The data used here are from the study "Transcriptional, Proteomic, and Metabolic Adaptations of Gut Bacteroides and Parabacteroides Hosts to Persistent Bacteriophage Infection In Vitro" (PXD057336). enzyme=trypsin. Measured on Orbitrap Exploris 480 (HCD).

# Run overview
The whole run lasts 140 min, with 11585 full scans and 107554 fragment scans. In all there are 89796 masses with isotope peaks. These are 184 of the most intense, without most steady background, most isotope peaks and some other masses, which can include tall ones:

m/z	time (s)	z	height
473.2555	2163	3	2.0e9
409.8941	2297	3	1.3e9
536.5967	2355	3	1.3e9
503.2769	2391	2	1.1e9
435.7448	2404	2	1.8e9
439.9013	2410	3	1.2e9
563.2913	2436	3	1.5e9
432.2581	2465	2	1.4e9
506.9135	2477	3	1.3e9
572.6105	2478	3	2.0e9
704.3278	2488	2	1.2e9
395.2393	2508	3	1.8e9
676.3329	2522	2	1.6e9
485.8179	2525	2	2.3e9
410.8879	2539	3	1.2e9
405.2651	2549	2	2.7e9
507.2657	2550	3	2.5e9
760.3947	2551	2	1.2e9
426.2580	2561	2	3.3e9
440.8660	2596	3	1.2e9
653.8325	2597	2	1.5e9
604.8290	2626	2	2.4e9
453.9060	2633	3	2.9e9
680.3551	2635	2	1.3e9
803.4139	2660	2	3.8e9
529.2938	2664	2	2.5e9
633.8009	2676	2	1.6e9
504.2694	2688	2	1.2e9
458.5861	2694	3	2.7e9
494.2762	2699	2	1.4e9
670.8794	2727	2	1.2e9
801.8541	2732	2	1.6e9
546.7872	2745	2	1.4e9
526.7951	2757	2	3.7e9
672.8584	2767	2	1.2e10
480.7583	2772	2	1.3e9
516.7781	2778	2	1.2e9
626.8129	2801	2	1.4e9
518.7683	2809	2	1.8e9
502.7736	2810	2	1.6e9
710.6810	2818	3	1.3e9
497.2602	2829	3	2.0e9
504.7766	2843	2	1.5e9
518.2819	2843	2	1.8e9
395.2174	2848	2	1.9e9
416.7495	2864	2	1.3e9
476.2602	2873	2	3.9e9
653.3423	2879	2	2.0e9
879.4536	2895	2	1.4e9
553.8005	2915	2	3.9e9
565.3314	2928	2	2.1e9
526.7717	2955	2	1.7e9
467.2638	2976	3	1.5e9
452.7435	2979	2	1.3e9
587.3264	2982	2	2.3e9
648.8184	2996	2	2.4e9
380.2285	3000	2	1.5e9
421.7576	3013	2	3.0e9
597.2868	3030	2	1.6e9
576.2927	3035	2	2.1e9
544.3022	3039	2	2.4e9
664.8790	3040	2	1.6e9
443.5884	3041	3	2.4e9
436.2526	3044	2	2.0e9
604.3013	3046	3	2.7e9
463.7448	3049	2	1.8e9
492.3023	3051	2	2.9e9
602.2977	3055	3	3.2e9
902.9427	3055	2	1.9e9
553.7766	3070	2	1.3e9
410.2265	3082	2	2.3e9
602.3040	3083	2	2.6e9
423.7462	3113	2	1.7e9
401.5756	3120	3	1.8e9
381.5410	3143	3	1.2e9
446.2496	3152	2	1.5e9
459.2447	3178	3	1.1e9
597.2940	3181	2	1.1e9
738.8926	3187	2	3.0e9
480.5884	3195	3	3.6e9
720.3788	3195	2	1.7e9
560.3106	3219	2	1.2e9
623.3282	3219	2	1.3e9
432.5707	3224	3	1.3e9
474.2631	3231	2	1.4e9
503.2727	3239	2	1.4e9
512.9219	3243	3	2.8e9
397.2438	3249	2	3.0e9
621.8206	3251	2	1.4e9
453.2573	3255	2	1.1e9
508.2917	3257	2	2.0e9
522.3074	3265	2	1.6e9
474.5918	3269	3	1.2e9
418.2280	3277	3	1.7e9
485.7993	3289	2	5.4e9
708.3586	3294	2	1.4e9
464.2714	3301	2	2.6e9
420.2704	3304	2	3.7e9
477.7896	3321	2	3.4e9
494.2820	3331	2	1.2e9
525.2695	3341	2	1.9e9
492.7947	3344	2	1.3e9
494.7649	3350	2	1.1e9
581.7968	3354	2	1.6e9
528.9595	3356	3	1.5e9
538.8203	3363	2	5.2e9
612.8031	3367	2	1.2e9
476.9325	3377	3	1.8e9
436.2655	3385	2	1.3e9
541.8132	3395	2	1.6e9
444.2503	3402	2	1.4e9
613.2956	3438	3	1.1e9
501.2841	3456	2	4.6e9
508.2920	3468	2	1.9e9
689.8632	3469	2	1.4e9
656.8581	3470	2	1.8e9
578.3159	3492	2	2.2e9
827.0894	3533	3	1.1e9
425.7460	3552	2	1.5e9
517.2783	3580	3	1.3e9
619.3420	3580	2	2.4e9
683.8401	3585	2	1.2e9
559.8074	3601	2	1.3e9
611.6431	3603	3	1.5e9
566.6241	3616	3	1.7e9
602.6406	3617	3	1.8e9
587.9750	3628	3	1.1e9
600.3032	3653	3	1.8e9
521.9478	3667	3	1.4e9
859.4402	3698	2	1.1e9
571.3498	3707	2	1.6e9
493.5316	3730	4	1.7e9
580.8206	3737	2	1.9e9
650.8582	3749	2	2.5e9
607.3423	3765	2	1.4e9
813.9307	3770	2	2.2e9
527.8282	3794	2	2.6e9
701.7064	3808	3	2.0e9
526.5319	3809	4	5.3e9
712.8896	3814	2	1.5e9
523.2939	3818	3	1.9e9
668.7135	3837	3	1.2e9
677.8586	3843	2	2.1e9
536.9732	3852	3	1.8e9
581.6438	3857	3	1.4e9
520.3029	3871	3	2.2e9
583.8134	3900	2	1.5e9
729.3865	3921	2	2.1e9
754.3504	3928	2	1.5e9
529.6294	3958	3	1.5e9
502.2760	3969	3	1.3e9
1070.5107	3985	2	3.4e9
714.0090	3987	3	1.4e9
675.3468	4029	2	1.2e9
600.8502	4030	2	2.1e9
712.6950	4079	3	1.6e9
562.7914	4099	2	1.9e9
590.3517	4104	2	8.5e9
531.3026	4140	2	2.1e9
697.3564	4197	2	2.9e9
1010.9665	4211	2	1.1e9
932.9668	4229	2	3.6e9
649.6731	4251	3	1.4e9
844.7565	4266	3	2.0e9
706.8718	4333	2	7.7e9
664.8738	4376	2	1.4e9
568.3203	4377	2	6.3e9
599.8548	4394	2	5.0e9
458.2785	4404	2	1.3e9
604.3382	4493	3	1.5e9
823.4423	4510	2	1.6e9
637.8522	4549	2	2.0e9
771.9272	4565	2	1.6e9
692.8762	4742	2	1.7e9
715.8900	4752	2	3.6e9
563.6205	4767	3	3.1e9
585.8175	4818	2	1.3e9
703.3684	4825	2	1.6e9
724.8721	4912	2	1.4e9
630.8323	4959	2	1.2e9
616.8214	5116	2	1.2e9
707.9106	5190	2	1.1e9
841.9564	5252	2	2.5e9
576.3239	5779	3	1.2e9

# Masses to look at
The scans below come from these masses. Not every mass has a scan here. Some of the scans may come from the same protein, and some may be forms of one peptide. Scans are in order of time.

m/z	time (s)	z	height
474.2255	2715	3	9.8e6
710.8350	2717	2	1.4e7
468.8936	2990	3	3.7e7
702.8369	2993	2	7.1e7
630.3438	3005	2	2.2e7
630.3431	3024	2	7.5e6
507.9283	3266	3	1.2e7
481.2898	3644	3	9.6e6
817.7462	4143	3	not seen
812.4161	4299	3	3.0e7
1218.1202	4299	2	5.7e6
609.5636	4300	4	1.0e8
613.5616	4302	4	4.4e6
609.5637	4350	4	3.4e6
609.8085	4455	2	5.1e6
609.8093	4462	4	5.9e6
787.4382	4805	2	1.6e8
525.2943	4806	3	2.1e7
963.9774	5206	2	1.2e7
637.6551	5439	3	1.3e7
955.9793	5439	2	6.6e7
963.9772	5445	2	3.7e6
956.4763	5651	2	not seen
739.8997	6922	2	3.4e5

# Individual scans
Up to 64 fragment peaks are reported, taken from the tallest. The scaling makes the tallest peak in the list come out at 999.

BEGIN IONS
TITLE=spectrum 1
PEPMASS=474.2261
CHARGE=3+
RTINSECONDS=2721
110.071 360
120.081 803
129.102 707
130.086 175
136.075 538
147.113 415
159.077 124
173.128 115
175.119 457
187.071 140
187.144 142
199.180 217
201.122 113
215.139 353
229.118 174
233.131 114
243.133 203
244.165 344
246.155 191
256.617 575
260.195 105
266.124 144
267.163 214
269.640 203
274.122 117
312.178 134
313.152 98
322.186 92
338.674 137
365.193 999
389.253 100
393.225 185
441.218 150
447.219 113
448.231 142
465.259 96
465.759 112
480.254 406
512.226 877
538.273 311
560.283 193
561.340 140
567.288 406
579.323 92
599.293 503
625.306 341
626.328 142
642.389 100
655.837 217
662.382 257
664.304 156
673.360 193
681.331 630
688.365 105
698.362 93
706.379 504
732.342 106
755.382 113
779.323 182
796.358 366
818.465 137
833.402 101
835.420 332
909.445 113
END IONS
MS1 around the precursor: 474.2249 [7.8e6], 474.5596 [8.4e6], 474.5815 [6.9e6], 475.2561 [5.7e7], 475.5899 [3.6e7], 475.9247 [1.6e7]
Peak labels:
y1 +R 175.12
y2 +F 322.19
y3 +A 393.23
y4 +S 480.25
y5 +S 567.29
y6 +N 681.33
y7 +D 796.36
y8 +I 909.45
b3 +HGA 266.12
b4 +V 365.19
b5 +M(ox) 512.23
b5^2 256.62
b6 +I 625.31
y6-NH3 664.30
y7-NH3 779.32
b5-CH4SO 448.23
internal SA 159.08
internal ID-CO 201.12
internal ID 229.12
immonium H 110.07
immonium F 120.08
Peptide call: HGAVM(ox)IDNSSAFR (0.99)
Source protein: Aspartate-semialdehyde dehydrogenase (asd, A0A139KUL1, Bacteroides intestinalis)

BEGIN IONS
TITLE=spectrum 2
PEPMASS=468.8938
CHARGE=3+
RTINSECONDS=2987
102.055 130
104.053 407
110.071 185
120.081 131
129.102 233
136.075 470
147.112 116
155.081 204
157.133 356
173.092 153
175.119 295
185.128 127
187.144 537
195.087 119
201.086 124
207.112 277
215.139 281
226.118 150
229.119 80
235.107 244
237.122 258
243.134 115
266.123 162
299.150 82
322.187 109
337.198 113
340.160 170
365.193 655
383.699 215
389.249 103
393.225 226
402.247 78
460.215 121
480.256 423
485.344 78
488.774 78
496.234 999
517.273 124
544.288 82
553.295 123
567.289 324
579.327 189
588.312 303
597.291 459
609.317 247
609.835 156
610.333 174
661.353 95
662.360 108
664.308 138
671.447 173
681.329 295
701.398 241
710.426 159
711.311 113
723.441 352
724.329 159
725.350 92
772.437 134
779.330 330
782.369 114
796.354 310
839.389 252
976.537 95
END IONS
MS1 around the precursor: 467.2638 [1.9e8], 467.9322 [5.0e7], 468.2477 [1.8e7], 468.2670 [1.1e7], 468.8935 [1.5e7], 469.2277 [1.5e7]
Compared with scan 1, the neutral mass is about 16.00 Da lighter. Shared peaks include scan 1's b4, y1, y2, y3, y4, y5, y6 and y7. Moved by the same mass: that scan's b5 to 496.23, b6 to 609.32.
Peak labels:
y1 +R 175.12
y2 +F 322.19
y3 +A 393.23
y4 +S 480.26
y5 +S 567.29
y6 +N 681.33
y7 +D 796.35
b2 +HG 195.09
b3 +A 266.12
b4 +V 365.19
b5 +M 496.23
b6 +I 609.32
y6-NH3 664.31
y7-NH3 779.33
a4 337.20
internal ID 229.12
immonium M 104.05
immonium H 110.07
immonium F 120.08
Peptide call: HGAVMIDNSSAFR (0.99)
Source protein: Aspartate-semialdehyde dehydrogenase (asd, A0A139KUL1, Bacteroides intestinalis)

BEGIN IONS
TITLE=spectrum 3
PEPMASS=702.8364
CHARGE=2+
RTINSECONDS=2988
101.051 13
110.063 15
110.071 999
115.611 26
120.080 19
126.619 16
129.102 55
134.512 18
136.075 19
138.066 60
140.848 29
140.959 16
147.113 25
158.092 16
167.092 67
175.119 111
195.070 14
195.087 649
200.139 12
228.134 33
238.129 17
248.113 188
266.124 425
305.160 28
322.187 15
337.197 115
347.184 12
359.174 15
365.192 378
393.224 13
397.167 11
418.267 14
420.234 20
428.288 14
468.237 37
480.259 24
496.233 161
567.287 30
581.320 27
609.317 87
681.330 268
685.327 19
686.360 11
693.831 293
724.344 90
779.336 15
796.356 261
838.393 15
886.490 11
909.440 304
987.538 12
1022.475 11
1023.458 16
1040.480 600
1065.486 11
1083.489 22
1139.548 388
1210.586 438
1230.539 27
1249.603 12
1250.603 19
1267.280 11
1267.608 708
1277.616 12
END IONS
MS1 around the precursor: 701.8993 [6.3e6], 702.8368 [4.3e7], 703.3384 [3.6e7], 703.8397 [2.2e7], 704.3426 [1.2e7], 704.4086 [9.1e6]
The same neutral mass as scan 2, in a different charge state and at about the same time. Recurring here: scan 2's b6, y1, y2, y3, y4, y5, y6 and y7.
Peak labels:
y1 +R 175.12
y2 +F 322.19
y3 +A 393.22
y4 +S 480.26
y5 +S 567.29
y6 +N 681.33
y7 +D 796.36
y8 +I 909.44
y9 +M 1040.48
y10 +V 1139.55
y11 +A 1210.59
y12 +G 1267.61
b2 +HG 195.09
b3 +A 266.12
b4 +V 365.19
b5 +M 496.23
b6 +I 609.32
b6^2 305.16
b7 +D 724.34
b8 +N 838.39
b11 +SSA 1083.49
y1-NH3 158.09
y7-NH3 779.34
y9-H2O 1022.48
y9-NH3 1023.46
y12-H2O 1249.60
b3-H2O 248.11
b4-H2O 347.18
a2 167.09
a3 238.13
a4 337.20
a5 468.24
a6 581.32
precursor-H2O^2 693.83
internal GAV 228.13
internal GAVM 359.17
immonium H 110.07
immonium F 120.08
y12-H2O 13C 1250.60
Peptide call: HGAVMIDNSSAFR (0.99)
Source protein: Aspartate-semialdehyde dehydrogenase (asd, A0A139KUL1, Bacteroides intestinalis)

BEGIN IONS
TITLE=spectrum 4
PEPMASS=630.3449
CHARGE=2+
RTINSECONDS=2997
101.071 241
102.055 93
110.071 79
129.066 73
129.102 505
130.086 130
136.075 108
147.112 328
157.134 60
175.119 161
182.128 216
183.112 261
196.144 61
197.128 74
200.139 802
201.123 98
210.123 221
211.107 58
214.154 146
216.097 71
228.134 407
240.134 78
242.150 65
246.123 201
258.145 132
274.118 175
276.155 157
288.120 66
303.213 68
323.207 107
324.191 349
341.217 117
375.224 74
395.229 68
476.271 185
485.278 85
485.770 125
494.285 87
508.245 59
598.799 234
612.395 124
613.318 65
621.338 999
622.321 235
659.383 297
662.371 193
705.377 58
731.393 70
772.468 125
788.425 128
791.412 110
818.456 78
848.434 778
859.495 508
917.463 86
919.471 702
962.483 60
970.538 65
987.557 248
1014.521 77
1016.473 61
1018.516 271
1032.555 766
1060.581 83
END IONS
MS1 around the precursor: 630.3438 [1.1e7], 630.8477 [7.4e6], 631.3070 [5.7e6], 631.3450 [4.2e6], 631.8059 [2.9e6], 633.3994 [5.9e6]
Peak labels:
y1 +K 147.11
y2 +E 276.16
y3 +V 375.22
y4 +T 476.27
y6 +SV 662.37
y7 +E 791.41
y8 +G 848.43
y9 +A 919.47
y10 +L 1032.56
b2 +QV 228.13
b3 +L 341.22
y1-H2O 129.10
y1-NH3 130.09
y2-H2O 258.15
b2-H2O 210.12
b2-NH3 211.11
b3-H2O 323.21
b3-NH3 324.19
b4-NH3 395.23
a1 101.07
a2 200.14
precursor-H2O^2 621.34
internal AG 129.07
internal VT-H2O 183.11
internal VT 201.12
internal LAG 242.15
immonium E 102.06
Peptide call: QVLAGESVTVEK (0.99)
Source protein: Aspartate-semialdehyde dehydrogenase (asd, A0A139KUL1, Bacteroides intestinalis)

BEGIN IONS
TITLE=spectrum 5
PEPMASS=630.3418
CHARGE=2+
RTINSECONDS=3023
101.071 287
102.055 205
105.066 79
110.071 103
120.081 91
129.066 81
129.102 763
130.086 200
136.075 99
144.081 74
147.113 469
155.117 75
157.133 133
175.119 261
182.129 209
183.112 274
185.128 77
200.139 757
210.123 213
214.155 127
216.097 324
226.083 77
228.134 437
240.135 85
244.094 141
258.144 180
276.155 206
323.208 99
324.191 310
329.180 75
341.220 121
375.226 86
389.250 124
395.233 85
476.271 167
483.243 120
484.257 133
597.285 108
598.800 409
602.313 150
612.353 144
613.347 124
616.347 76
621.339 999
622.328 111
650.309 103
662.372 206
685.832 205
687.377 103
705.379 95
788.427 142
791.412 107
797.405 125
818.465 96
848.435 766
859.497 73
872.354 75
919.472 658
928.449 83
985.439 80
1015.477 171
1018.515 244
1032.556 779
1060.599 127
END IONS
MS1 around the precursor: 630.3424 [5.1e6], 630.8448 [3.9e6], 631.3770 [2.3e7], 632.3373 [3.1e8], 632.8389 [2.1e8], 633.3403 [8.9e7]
Same precursor as scan 4 and at about the same time. The peaks in common include scan 4's y2, y3, y4, y6, y7, y8, y9 and y10.
Peak labels:
y1 +K 147.11
y2 +E 276.16
y3 +V 375.23
y4 +T 476.27
y6 +SV 662.37
y7 +E 791.41
y8 +G 848.44
y9 +A 919.47
y10 +L 1032.56
b2 +QV 228.13
b3 +L 341.22
y1-H2O 129.10
y1-NH3 130.09
y2-H2O 258.14
b2-H2O 210.12
b3-H2O 323.21
b3-NH3 324.19
b4-NH3 395.23
a1 101.07
a2 200.14
precursor-H2O^2 621.34
internal AG 129.07
internal LA-CO 157.13
internal LA 185.13
immonium E 102.06
Peptide call: QVLAGESVTVEK (0.99)
Source protein: Aspartate-semialdehyde dehydrogenase (asd, A0A139KUL1, Bacteroides intestinalis)

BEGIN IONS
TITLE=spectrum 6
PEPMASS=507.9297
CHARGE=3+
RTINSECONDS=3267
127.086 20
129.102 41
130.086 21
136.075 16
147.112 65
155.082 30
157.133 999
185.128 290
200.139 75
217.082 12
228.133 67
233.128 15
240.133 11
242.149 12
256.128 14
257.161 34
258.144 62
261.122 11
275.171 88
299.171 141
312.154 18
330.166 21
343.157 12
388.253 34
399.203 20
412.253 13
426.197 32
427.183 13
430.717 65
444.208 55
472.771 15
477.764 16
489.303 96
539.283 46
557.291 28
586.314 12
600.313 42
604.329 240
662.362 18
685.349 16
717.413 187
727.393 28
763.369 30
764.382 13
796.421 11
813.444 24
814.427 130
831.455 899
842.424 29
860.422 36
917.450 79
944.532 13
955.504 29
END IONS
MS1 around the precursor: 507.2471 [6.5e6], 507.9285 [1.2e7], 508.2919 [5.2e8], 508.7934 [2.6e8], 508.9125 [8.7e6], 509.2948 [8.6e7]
Peak labels: no ion series assigned
Peptide call: unknown
Several fragments fit a peptide of similar m/z: AINLDTIQK/2 at m/z 508.29, with y1 147.11, b2 185.13, y2 275.17, b3 299.17, y3 388.25, b4 412.25, y4 489.30, y5 604.33, y6 717.41, y7 831.46

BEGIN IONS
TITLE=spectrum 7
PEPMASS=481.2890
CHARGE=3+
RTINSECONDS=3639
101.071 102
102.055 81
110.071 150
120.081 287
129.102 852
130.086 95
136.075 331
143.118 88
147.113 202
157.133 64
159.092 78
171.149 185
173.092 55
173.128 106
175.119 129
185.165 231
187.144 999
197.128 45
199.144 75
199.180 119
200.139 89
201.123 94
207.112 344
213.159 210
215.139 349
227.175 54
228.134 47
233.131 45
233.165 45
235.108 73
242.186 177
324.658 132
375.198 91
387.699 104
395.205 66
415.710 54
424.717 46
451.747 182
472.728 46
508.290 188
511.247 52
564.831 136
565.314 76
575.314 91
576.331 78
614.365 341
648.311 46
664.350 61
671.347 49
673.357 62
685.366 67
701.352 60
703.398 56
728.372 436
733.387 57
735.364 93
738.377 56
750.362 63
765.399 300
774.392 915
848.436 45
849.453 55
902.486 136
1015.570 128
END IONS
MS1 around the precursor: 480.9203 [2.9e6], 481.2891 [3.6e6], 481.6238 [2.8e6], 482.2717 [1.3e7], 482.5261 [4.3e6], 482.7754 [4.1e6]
Peak labels:
y1 +R 175.12
y6 774.39
y6^2 387.70
y7 +K 902.49
y7^2 451.75
y8 +L 1015.57
y8^2 508.29
y9^2 +I 564.83
y10^2 +V 614.37
b2 +TL 215.14
b2-H2O 197.13
a2 187.14
immonium Q 101.07
Peptide call: TLVILKPC(cam)TLQR (0.99)
Source protein: Nucleoside diphosphate kinase (EAJ06_03440, A0A4Q5HKV8, Bacteroides intestinalis)

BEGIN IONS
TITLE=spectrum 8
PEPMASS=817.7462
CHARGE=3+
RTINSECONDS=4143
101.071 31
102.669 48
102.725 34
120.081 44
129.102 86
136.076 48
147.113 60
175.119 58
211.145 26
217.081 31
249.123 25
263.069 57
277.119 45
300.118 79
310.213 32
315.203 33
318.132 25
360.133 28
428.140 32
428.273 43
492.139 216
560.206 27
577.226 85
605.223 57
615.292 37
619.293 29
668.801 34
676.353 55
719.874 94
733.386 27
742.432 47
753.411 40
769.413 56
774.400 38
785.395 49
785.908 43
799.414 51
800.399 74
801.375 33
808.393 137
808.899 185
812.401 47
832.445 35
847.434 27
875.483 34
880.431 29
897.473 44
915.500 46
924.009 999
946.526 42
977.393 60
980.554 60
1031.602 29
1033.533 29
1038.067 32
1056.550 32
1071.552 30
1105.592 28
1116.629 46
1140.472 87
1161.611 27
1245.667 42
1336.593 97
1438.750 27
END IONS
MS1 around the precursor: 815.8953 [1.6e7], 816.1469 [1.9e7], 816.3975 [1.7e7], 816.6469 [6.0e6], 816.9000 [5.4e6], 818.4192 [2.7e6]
Peak labels:
y1 +R 175.12
y3 +RP 428.27
y6 +AKD 742.43
y13 1438.75
y13^2 719.87
y14^2 +V 769.41
y16^2 +LV 875.48
y17^2 +P 924.01
y18^2 +I 980.55
y19^2 +D 1038.07
b2 +M(ox)D 263.07
b4 +ND 492.14
b5 +I 605.22
y17-NH3^2 915.50
b4-CH4SO 428.14
a5 577.23
internal IP 211.15
internal PLV 310.21
Peptide call: M(ox)DNDIPLVVPEVNAADAKDRPR (0.90)
Source protein: Aspartate-semialdehyde dehydrogenase (asd, A0A139KUL1, Bacteroides intestinalis)

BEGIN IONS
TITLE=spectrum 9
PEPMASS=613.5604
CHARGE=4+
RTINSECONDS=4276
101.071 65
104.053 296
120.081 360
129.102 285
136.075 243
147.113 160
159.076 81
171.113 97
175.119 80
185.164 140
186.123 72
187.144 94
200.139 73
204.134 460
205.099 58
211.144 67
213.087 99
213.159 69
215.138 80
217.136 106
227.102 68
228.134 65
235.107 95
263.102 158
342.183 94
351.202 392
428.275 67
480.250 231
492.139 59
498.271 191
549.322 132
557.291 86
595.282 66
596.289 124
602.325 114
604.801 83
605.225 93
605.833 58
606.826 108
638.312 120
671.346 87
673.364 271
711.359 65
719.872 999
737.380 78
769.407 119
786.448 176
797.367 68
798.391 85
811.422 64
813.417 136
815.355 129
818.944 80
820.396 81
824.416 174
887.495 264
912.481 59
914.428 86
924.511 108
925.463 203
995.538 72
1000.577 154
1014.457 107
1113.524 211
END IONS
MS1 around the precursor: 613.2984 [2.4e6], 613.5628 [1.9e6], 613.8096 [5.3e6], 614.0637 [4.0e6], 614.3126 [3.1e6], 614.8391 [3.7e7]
The same neutral mass as scan 8, in a different charge state, but 2 min later. Shared peaks include that scan's b4, b5, y1, y3, y13^2 and y14^2.
Peak labels:
y1 +R 175.12
y3 +RP 428.28
y10^2 557.29
y11^2 +V 606.83
y12^2 +E 671.35
y13^2 +P 719.87
y13^3 480.25
y14^2 +V 769.41
y15^2 +V 818.94
b4 492.14
b5 +I 605.23
b7 +PL 815.36
b8 +V 914.43
y13-NH3^2 711.36
immonium M 104.05
Peptide call: M(ox)DNDIPLVVPEVNAADAKDRPR (0.90)
Source protein: Aspartate-semialdehyde dehydrogenase (asd, A0A139KUL1, Bacteroides intestinalis)
Probable second peptide in the scan: IGMTSVFSAEGK/2 at m/z 613.81, with y1 147.11, b2 171.11, y2 204.13, y6 638.31, y7 737.38, y8 824.42, y9 925.46, y11 1113.52

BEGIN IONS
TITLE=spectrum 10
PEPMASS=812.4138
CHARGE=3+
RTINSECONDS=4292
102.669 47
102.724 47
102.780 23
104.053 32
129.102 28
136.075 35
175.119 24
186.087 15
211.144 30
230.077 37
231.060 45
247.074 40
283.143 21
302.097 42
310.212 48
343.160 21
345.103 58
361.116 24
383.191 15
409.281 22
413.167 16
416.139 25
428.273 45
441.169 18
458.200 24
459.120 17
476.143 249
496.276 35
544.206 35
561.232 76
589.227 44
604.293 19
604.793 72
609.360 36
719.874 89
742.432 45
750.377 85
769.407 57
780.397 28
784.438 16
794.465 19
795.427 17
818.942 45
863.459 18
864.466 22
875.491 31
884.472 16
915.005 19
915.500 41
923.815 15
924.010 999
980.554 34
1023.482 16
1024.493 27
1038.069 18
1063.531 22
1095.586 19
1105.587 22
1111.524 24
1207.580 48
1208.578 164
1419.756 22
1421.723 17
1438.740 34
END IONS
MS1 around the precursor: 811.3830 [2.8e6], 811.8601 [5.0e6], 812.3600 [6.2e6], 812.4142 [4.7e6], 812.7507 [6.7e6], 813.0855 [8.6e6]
Relative to scan 9, this peptide measures about 15.99 Da lighter. Recurring here: that scan's y1, y3, y13^2, y14^2 and y15^2. Shifted by that mass: scan 9's b4 to 476.14, b5 to 589.23.
Peak labels:
y1 +R 175.12
y3 +RP 428.27
y6 +AKD 742.43
y13 1438.74
y13^2 719.87
y14^2 +V 769.41
y15^2 +V 818.94
y16^2 +L 875.49
y17^2 +P 924.01
y18^2 +I 980.55
y19^2 +D 1038.07
b2 +MD 247.07
b3 +N 361.12
b4 +D 476.14
b5 +I 589.23
y13-NH3 1421.72
y17-H2O^2 915.01
y17-NH3^2 915.50
b4-NH3 459.12
a5 561.23
internal NA 186.09
internal IP 211.14
internal DN 230.08
internal PLV 310.21
internal NDI 343.16
internal DND 345.10
internal PLVV 409.28
immonium M 104.05
Peptide call: MDNDIPLVVPEVNAADAKDRPR (0.99)
Source protein: Aspartate-semialdehyde dehydrogenase (asd, A0A139KUL1, Bacteroides intestinalis)
Probable second peptide in the scan: DDANPSC(cam)LPYSIDR/2 at m/z 811.86, with b2 231.06, b3 302.10, b4 416.14, y6 750.38, y7 863.46, y10 1207.58

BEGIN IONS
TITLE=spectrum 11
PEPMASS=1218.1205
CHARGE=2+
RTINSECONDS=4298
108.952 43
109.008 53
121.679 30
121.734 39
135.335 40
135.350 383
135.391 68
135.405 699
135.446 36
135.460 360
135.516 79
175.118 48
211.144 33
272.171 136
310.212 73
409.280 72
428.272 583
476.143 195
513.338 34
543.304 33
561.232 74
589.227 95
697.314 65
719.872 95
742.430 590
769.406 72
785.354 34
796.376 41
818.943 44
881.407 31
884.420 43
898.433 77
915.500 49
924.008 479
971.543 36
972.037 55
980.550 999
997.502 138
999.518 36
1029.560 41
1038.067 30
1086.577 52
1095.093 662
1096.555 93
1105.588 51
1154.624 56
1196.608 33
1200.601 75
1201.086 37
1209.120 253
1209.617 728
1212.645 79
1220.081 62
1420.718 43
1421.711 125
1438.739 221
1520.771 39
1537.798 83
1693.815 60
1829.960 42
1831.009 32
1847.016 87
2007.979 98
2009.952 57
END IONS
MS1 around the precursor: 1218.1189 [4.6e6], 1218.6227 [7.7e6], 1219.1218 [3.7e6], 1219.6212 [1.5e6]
The same neutral mass as scan 10, in a different charge state and at about the same time. Recurring here: scan 10's y6, y13, y13^2, y14^2, y15^2, y17^2, y18^2 and y19^2.
Peak labels:
y1 +R 175.12
y2 +P 272.17
y3 +R 428.27
y4 +D 543.30
y6 +AK 742.43
y11 1212.65
y13 +PE 1438.74
y13^2 719.87
y14 +V 1537.80
y14^2 769.41
y15^2 +V 818.94
y17 +PL 1847.02
y17^2 924.01
y18^2 +I 980.55
y19^2 +D 1038.07
y20^2 +N 1095.09
b4 476.14
b5 +I 589.23
b8 +PLV 898.43
b9 +V 997.50
b16 1693.82
b19 +AKD 2007.98
y10-NH3 1096.56
y13-H2O 1420.72
y13-NH3 1421.71
y14-NH3 1520.77
y17-NH3^2 915.50
y18-H2O^2 971.54
y18-NH3^2 972.04
y19-NH3^2 1029.56
y20-NH3^2 1086.58
b8-NH3 881.41
a5 561.23
precursor-H2O^2 1209.12
precursor-NH3^2 1209.62
internal IP 211.14
internal PLV 310.21
internal PLVV 409.28
Peptide call: MDNDIPLVVPEVNAADAKDRPR (0.99)
Source protein: Aspartate-semialdehyde dehydrogenase (asd, A0A139KUL1, Bacteroides intestinalis)

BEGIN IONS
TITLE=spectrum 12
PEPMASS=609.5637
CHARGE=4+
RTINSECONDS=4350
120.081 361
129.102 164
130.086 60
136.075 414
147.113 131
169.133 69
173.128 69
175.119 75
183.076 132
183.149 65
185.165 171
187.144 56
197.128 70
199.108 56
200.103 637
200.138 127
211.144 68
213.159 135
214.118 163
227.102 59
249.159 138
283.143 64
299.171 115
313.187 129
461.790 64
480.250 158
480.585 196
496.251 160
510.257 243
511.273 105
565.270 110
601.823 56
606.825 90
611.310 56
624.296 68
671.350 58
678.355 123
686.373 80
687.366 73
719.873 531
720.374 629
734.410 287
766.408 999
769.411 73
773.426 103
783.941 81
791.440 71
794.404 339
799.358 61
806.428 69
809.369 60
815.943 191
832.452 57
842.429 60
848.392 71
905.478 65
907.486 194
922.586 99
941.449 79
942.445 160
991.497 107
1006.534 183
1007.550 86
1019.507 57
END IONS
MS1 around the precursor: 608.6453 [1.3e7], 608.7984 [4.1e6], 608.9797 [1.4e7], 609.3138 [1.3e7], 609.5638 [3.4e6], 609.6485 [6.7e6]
Same neutral mass as scan 11, in a different charge state. Shared peaks include that scan's y1, y13^2 and y14^2.
Peak labels:
y1 +R 175.12
y11^2 606.83
y12^2 +E 671.35
y13^2 +P 719.87
y13^3 480.25
y14^2 +V 769.41
b7 799.36
y13^3 13C 480.59
y13^2 13C 720.37
Peptide call: MDNDIPLVVPEVNAADAKDRPR (0.90)
Source protein: Aspartate-semialdehyde dehydrogenase (asd, A0A139KUL1, Bacteroides intestinalis)

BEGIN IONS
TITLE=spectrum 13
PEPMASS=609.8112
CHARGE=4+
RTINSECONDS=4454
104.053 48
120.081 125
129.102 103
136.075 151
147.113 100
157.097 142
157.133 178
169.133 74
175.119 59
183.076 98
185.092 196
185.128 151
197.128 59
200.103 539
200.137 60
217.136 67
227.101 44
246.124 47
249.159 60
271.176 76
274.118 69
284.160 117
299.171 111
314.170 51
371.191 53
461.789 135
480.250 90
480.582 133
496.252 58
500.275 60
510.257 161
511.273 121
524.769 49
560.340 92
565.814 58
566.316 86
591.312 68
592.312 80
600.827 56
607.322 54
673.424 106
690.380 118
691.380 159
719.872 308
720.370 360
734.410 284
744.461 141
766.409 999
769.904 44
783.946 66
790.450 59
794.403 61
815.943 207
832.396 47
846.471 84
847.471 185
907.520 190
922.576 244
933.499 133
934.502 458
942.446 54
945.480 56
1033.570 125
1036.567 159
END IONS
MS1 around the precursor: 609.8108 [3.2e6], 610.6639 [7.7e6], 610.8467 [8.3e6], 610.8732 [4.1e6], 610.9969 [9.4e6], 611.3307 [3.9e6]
Relative to scan 11, this peptide measures about 0.99 Da heavier. Recurring here: scan 11's y1. Moved by the same mass, divided by the ion's charge: that scan's y13^2 to 720.37, y14^2 to 769.90.
Peak labels:
y1 +R 175.12
y9^2 500.28
y11^2 +VN(deam) 607.32
y13^2 +PE 720.37
y13^3 480.58
y14^2 +V 769.90
immonium M 104.05
Peptide call: MDNDIPLVVPEVN(deam)AADAKDRPR (0.55)
Source protein: Aspartate-semialdehyde dehydrogenase (asd, A0A139KUL1, Bacteroides intestinalis), if the peptide is right

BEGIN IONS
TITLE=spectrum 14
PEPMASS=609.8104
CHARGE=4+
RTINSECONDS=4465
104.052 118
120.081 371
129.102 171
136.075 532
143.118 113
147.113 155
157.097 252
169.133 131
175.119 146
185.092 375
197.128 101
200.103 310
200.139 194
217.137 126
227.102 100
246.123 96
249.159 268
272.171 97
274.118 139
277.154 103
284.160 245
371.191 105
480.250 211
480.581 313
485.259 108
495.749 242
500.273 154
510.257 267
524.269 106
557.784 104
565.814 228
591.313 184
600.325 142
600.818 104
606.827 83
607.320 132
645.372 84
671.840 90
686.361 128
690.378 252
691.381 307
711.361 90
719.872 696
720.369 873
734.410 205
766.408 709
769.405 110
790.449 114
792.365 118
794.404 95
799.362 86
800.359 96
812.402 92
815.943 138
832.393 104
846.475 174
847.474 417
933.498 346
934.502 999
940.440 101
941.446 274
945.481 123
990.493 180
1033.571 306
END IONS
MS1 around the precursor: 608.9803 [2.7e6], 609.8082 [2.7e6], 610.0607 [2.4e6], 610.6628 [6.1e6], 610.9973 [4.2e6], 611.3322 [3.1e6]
Compared with scan 11, the neutral mass is about 0.99 Da heavier. The peaks in common include scan 11's y1 and y2. Shifted by that mass, divided by the ion's charge: that scan's y13^2 to 720.37.
Peak labels:
y1 +R 175.12
y2 +P 272.17
y9^2 500.27
y10^2 +N(deam) 557.78
y11^2 +V 607.32
y12^2 +E 671.84
y13^2 +P 720.37
y13^3 480.58
b7 799.36
y13-H2O^2 711.36
immonium M 104.05
Peptide call: MDNDIPLVVPEVN(deam)AADAKDRPR (0.85)
Source protein: Aspartate-semialdehyde dehydrogenase (asd, A0A139KUL1, Bacteroides intestinalis)

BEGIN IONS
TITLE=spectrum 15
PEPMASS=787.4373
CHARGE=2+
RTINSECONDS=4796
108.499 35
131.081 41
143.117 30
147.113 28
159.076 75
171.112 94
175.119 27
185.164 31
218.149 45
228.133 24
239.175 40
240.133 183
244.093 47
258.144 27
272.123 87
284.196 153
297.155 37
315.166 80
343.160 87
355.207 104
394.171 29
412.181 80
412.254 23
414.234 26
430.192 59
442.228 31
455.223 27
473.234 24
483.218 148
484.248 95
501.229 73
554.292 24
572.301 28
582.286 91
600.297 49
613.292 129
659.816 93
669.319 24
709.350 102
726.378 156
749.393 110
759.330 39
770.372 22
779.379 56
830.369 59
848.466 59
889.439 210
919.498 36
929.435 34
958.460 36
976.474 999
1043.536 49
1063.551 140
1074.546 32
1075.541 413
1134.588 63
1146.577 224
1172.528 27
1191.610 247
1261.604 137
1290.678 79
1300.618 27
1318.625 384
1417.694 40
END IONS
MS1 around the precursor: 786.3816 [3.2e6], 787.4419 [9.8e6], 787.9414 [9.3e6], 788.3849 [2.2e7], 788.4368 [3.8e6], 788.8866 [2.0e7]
Peak labels:
y1 +R 175.12
y6 749.39
y7 +V 848.47
y8 +A 919.50
y10 +SG 1063.55
y11 +A 1134.59
y12 +G 1191.61
y13 +V 1290.68
b2 +VA 171.11
b3 +I 284.20
a2 143.12
Peptide call: VAIVGASGAVGQEFLR (0.99)
Source protein: Aspartate-semialdehyde dehydrogenase (asd, A0A139KUL1, Bacteroides intestinalis)

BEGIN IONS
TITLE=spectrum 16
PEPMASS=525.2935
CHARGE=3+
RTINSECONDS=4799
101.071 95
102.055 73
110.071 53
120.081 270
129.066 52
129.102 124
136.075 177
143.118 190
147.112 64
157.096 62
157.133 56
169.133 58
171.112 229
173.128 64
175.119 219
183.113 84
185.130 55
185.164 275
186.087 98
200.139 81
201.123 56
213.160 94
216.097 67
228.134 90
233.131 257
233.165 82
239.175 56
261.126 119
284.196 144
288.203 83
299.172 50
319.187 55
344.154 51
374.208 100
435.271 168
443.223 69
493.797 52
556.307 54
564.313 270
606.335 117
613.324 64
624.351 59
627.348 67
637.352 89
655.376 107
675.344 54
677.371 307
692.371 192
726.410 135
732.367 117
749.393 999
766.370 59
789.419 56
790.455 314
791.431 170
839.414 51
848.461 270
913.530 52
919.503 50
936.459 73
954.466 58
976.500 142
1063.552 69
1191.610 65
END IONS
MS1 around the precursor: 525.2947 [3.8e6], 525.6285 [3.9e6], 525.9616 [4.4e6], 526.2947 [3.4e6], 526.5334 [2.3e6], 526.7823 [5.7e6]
The same neutral mass as scan 15, at another charge and at about the same time. Shared peaks include that scan's b2, b3, y1, y6, y7, y8, y10 and y12.
Peak labels:
y1 +R 175.12
y2 +L 288.20
y3 +F 435.27
y4 +E 564.31
y5 +Q 692.37
y6 +G 749.39
y7 +V 848.46
y8 +A 919.50
y10 +SG 1063.55
y12 +GA 1191.61
b2 +VA 171.11
b3 +I 284.20
b8 655.38
b9 +A 726.41
y5-NH3 675.34
y6-NH3 732.37
a2 143.12
internal GA 129.07
internal VG-CO 129.10
internal VG 157.10
internal IV-CO 185.16
internal GQ 186.09
internal IV 213.16
internal GAS 216.10
internal VGA 228.13
immonium Q 101.07
immonium E 102.06
immonium F 120.08
Peptide call: VAIVGASGAVGQEFLR (0.99)
Source protein: Aspartate-semialdehyde dehydrogenase (asd, A0A139KUL1, Bacteroides intestinalis)

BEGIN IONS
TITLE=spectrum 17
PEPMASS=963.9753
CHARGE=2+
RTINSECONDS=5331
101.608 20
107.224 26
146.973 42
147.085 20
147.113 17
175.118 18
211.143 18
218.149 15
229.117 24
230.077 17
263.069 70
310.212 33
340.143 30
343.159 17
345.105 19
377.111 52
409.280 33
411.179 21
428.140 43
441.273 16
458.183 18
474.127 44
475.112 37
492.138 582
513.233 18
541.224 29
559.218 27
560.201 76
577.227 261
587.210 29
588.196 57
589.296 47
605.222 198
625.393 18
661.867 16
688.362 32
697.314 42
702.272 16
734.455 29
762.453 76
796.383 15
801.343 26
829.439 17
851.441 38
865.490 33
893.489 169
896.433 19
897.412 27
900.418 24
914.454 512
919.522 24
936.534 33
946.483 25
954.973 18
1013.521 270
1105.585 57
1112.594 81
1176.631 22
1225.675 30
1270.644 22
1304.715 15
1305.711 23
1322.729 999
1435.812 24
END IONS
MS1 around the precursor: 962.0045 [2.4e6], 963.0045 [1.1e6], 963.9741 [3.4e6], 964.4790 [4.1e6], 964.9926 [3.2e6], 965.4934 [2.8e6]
Against scan 8, the neutral mass is about 524.28 Da lighter. The peaks in common include scan 8's b2, b4 and b5. Moved by the same mass, divided by the ion's charge: that scan's y6 to 218.15 (y2 here), y13 to 914.45 (y9 here), y17^2 to 661.87 (y13^2 here).
Peak labels:
y1 +K 147.11
y2 +A 218.15
y6 589.30
y7 +V 688.36
y9 +PE 914.45
y10 +V 1013.52
y11 +V 1112.59
y12 +L 1225.68
y13 +P 1322.73
y13^2 661.87
y14 +I 1435.81
b2 +M(ox)D 263.07
b3 +N 377.11
b4 +D 492.14
b5 +I 605.22
b6 +P 702.27
y13-H2O 1304.72
y13-NH3 1305.71
b4-CH4SO 428.14
b4-H2O 474.13
b4-NH3 475.11
b5-CH4SO 541.22
b5-H2O 587.21
b5-NH3 588.20
a5 577.23
precursor-H2O^2 954.97
internal IP 211.14
internal DI 229.12
internal DN 230.08
internal PLV 310.21
internal NDI 343.16
internal DND 345.11
internal PLVV 409.28
Peptide call: M(ox)DNDIPLVVPEVNAADAK (0.99)
Source protein: Aspartate-semialdehyde dehydrogenase (asd, A0A139KUL1, Bacteroides intestinalis)

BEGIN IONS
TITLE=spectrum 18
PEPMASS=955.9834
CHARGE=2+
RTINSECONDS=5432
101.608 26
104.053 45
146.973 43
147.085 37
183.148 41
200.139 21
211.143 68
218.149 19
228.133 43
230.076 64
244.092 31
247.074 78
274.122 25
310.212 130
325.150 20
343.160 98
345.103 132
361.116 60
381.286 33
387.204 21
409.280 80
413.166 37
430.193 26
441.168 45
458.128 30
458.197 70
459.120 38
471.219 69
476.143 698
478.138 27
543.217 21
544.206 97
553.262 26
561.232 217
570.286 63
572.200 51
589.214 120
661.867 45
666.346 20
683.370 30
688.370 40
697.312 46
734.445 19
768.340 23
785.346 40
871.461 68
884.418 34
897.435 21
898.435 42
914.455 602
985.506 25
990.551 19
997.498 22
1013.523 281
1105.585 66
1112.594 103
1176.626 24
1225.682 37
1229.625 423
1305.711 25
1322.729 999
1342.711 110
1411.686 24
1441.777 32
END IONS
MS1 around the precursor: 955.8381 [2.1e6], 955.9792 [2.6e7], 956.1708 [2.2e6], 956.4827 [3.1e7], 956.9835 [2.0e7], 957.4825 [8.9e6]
Compared with scan 17, this peptide measures about 15.98 Da lighter. The peaks in common include that scan's y2, y9, y10, y11, y12, y13 and y13^2. Moved by the same mass: that scan's b4 to 476.14.
Peak labels:
y2 +AK 218.15
y9 914.46
y10 +V 1013.52
y11 +V 1112.59
y12 +L 1225.68
y13 +P 1322.73
y13^2 661.87
b2 +MD 247.07
b3 +N 361.12
b4 +D 476.14
b8 898.44
b9 +V 997.50
y2-H2O 200.14
y9-NH3 897.44
y13-NH3 1305.71
b4-H2O 458.13
b4-NH3 459.12
b5-NH3 572.20
internal IP-CO 183.15
internal IP 211.14
internal DN 230.08
internal PLV 310.21
internal NDI 343.16
internal DND 345.10
internal PLVV 409.28
immonium M 104.05
Peptide call: MDNDIPLVVPEVNAADAK (0.99)
Source protein: Aspartate-semialdehyde dehydrogenase (asd, A0A139KUL1, Bacteroides intestinalis)

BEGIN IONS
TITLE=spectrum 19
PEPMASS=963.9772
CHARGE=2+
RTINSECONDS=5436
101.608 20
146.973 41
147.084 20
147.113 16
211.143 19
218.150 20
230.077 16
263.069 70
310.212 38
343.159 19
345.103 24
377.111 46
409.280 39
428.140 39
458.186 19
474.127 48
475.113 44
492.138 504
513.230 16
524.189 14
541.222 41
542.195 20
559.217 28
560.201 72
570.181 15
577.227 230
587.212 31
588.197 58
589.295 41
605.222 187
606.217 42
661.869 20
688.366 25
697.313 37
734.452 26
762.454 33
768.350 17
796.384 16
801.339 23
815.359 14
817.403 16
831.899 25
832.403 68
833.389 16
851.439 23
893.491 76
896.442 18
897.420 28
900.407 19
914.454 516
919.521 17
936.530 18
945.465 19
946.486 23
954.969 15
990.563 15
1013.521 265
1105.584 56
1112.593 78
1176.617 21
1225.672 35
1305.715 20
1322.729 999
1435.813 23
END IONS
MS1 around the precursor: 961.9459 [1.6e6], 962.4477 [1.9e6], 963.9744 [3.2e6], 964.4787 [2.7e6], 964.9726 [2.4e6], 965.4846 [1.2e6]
Same precursor as scan 17, but 2 min later. Shared peaks include scan 17's y7, y9, y10, y11, y12, y13, y13^2 and y14.
Peak labels:
y1 +K 147.11
y2 +A 218.15
y6 589.30
y7 +V 688.37
y8 +E 817.40
y9 +P 914.45
y10 +V 1013.52
y11 +V 1112.59
y12 +L 1225.67
y13 +P 1322.73
y13^2 661.87
y14 +I 1435.81
b2 +M(ox)D 263.07
b3 +N 377.11
b4 +D 492.14
b5 +I 605.22
b7 +PL 815.36
y9-H2O 896.44
b4-CH4SO 428.14
b4-H2O 474.13
b4-NH3 475.11
b5-CH4SO 541.22
b5-H2O 587.21
b5-NH3 588.20
a5 577.23
precursor-H2O^2 954.97
internal IP 211.14
internal DN 230.08
internal PLV 310.21
internal NDI 343.16
internal DND 345.10
internal PLVV 409.28
internal DNDI 458.19
Peptide call: M(ox)DNDIPLVVPEVNAADAK (0.99)
Source protein: Aspartate-semialdehyde dehydrogenase (asd, A0A139KUL1, Bacteroides intestinalis)

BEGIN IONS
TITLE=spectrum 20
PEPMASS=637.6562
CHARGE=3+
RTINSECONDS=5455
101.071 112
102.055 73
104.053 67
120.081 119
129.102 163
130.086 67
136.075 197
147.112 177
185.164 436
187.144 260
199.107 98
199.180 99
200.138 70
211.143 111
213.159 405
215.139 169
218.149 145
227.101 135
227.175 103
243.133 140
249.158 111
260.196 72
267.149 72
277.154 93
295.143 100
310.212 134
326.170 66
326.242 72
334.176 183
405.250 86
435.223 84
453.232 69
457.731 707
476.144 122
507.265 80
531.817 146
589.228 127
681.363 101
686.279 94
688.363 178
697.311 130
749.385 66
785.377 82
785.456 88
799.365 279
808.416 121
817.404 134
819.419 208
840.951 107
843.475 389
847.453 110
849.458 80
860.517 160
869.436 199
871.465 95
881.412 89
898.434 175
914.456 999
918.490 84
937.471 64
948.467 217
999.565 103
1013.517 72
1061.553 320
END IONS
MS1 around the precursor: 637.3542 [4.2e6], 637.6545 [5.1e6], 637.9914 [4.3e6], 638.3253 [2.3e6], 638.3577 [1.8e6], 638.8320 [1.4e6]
Same neutral mass as scan 18, at another charge and at about the same time. The peaks in common include that scan's b4, b8, y2, y9 and y10.
Peak labels:
y1 +K 147.11
y2 +A 218.15
y7 688.36
y8 +E 817.40
y9 +P 914.46
y9^2 457.73
y10 +V 1013.52
y10^2 507.27
b4 476.14
b5 +I 589.23
b6 +P 686.28
b7 +L 799.37
b8 +V 898.43
y1-H2O 129.10
y1-NH3 130.09
y2-H2O 200.14
b8-NH3 881.41
internal PLV 310.21
internal DIP 326.17
immonium E 102.06
immonium M 104.05
Peptide call: MDNDIPLVVPEVNAADAK (0.99)
Source protein: Aspartate-semialdehyde dehydrogenase (asd, A0A139KUL1, Bacteroides intestinalis)

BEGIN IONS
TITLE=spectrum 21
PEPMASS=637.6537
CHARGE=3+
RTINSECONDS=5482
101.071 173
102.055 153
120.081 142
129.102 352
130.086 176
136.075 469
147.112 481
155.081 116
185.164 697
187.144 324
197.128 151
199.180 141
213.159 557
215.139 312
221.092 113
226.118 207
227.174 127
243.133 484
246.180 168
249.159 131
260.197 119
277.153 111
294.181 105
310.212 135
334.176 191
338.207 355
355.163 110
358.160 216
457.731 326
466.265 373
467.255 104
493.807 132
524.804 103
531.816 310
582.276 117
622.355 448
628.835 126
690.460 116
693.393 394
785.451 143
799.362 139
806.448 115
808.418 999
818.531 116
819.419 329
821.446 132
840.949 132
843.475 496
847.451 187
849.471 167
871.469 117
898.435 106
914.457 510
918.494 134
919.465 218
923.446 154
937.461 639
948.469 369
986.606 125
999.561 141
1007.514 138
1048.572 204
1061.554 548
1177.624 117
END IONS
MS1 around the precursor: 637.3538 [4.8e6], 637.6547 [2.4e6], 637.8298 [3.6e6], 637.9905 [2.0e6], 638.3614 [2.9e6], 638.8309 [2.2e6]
Same precursor as scan 20 and at about the same time. The peaks in common include that scan's b7, b8, y1, y9 and y9^2.
Peak labels:
y1 +K 147.11
y9 914.46
y9^2 457.73
b7 799.36
b8 +V 898.44
y1-H2O 129.10
y1-NH3 130.09
immonium E 102.06
Peptide call: MDNDIPLVVPEVNAADAK (0.60)
Source protein: Aspartate-semialdehyde dehydrogenase (asd, A0A139KUL1, Bacteroides intestinalis), if the peptide is right

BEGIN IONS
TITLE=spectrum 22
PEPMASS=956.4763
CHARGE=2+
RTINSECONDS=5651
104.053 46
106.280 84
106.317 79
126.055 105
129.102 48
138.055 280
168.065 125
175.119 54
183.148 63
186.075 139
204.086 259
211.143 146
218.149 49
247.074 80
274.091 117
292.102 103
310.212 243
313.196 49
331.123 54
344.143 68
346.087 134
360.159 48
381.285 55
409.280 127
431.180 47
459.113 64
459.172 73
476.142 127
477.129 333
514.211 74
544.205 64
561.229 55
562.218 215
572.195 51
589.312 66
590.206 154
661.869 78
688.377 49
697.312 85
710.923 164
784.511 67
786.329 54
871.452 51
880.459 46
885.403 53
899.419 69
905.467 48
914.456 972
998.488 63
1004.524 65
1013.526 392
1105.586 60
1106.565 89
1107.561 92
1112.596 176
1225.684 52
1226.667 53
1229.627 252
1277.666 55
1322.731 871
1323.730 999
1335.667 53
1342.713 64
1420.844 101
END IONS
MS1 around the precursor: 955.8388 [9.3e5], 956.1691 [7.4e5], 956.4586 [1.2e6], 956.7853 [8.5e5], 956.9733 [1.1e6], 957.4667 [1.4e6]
Relative to scan 18, this peptide measures about 0.99 Da heavier. Shared peaks include that scan's b2, y2, y9, y10, y11, y12, y13 and y13^2. Shifted by that mass: that scan's b4 to 477.13, b8 to 899.42, b9 to 998.49.
Peak labels:
y2 +AK 218.15
y9 914.46
y10 +V 1013.53
y11 +V 1112.60
y12 +L 1225.68
y13 +P 1322.73
y13^2 661.87
b2 +MD 247.07
b4 +N(deam)D 477.13
b5 +I 590.21
b8 +PLV 899.42
b9 +V 998.49
y1-H2O 129.10
b4-H2O 459.11
b5-H2O 572.20
a5 562.22
internal PLV 310.21
internal N(deam)DI 344.14
internal DN(deam)D 346.09
internal PLVV 409.28
internal DN(deam)DI 459.17
immonium M 104.05
y13 13C 1323.73
Peptide call: MDN(deam)DIPLVVPEVNAADAK (0.85)
Source protein: Aspartate-semialdehyde dehydrogenase (asd, A0A139KUL1, Bacteroides intestinalis)

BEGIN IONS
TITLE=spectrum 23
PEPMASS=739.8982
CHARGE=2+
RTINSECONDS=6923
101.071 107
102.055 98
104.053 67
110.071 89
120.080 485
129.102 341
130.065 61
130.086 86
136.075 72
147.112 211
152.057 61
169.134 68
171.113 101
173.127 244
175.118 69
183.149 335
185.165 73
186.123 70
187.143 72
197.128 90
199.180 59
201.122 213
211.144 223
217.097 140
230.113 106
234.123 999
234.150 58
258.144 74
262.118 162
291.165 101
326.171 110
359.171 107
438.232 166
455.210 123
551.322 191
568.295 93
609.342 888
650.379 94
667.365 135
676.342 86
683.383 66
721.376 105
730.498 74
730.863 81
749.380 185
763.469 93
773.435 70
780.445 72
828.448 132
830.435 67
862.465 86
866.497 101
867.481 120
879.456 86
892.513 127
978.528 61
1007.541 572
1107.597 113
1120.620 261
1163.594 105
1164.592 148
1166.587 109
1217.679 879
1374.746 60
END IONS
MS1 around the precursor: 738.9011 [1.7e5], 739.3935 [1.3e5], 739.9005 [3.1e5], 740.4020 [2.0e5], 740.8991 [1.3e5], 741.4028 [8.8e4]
Peak labels:
y1 +K 147.11
y3 +GS 291.17
y4 +F 438.23
y5 +L 551.32
y6 +V 650.38
y7 +L 763.47
y8 +E 892.51
y9 +D 1007.54
y10 +L 1120.62
y11 +P 1217.68
y11^2 609.34
b2 +NF 262.12
b3 +P 359.17
y1-H2O 129.10
y1-NH3 130.09
a2 234.12
internal PL-CO 183.15
internal PL 211.14
internal PLD 326.17
internal PLDE 455.21
internal PLDEL 568.30
internal PLDELV 667.37
immonium E 102.06
immonium F 120.08
Peptide call: NFPLDELVLFGSK (0.99)
Source protein: Aspartate-semialdehyde dehydrogenase (asd, A0A139KUL1, Bacteroides intestinalis)

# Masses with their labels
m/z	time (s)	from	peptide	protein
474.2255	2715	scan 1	HGAVM(ox)IDNSSAFR	asd
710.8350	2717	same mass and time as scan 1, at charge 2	HGAVM(ox)IDNSSAFR	asd
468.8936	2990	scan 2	HGAVMIDNSSAFR	asd
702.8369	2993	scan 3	HGAVMIDNSSAFR	asd
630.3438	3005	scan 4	QVLAGESVTVEK	asd
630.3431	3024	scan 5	QVLAGESVTVEK	asd
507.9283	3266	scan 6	unlabelled	-
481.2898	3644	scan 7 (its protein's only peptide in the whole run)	TLVILKPC(cam)TLQR	Nucleoside diphosphate kinase (A0A4Q5HKV8) (rests on one peptide)
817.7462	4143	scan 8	M(ox)DNDIPLVVPEVNAADAKDRPR	asd
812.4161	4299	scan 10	MDNDIPLVVPEVNAADAKDRPR	asd
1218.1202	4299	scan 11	MDNDIPLVVPEVNAADAKDRPR	asd
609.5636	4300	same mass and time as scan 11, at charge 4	MDNDIPLVVPEVNAADAKDRPR	asd
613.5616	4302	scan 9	M(ox)DNDIPLVVPEVNAADAKDRPR	asd
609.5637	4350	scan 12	MDNDIPLVVPEVNAADAKDRPR	asd
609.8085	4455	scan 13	MDNDIPLVVPEVN(deam)AADAKDRPR (uncertain)	asd, if the peptide is right
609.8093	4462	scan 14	MDNDIPLVVPEVN(deam)AADAKDRPR	asd
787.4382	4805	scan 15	VAIVGASGAVGQEFLR	asd
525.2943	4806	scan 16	VAIVGASGAVGQEFLR	asd
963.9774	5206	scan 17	M(ox)DNDIPLVVPEVNAADAK	asd
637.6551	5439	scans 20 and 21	MDNDIPLVVPEVNAADAK	asd
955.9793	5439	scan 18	MDNDIPLVVPEVNAADAK	asd
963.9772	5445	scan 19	M(ox)DNDIPLVVPEVNAADAK	asd
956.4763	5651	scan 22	MDN(deam)DIPLVVPEVNAADAK	asd
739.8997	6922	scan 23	NFPLDELVLFGSK	asd

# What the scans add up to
- Scans 1, 2, 3, 4, 5, 8, 9, 10, 11, 12, 14, 15, 16, 17, 18, 19, 20, 22 and 23: 6 peptides of Aspartate-semialdehyde dehydrogenase (asd, A0A139KUL1, Bacteroides intestinalis). These scans cover residues 3-18, 24-36, 86-120 and 174-185 of its 335 residues. Scans 13 and 21 may belong here too.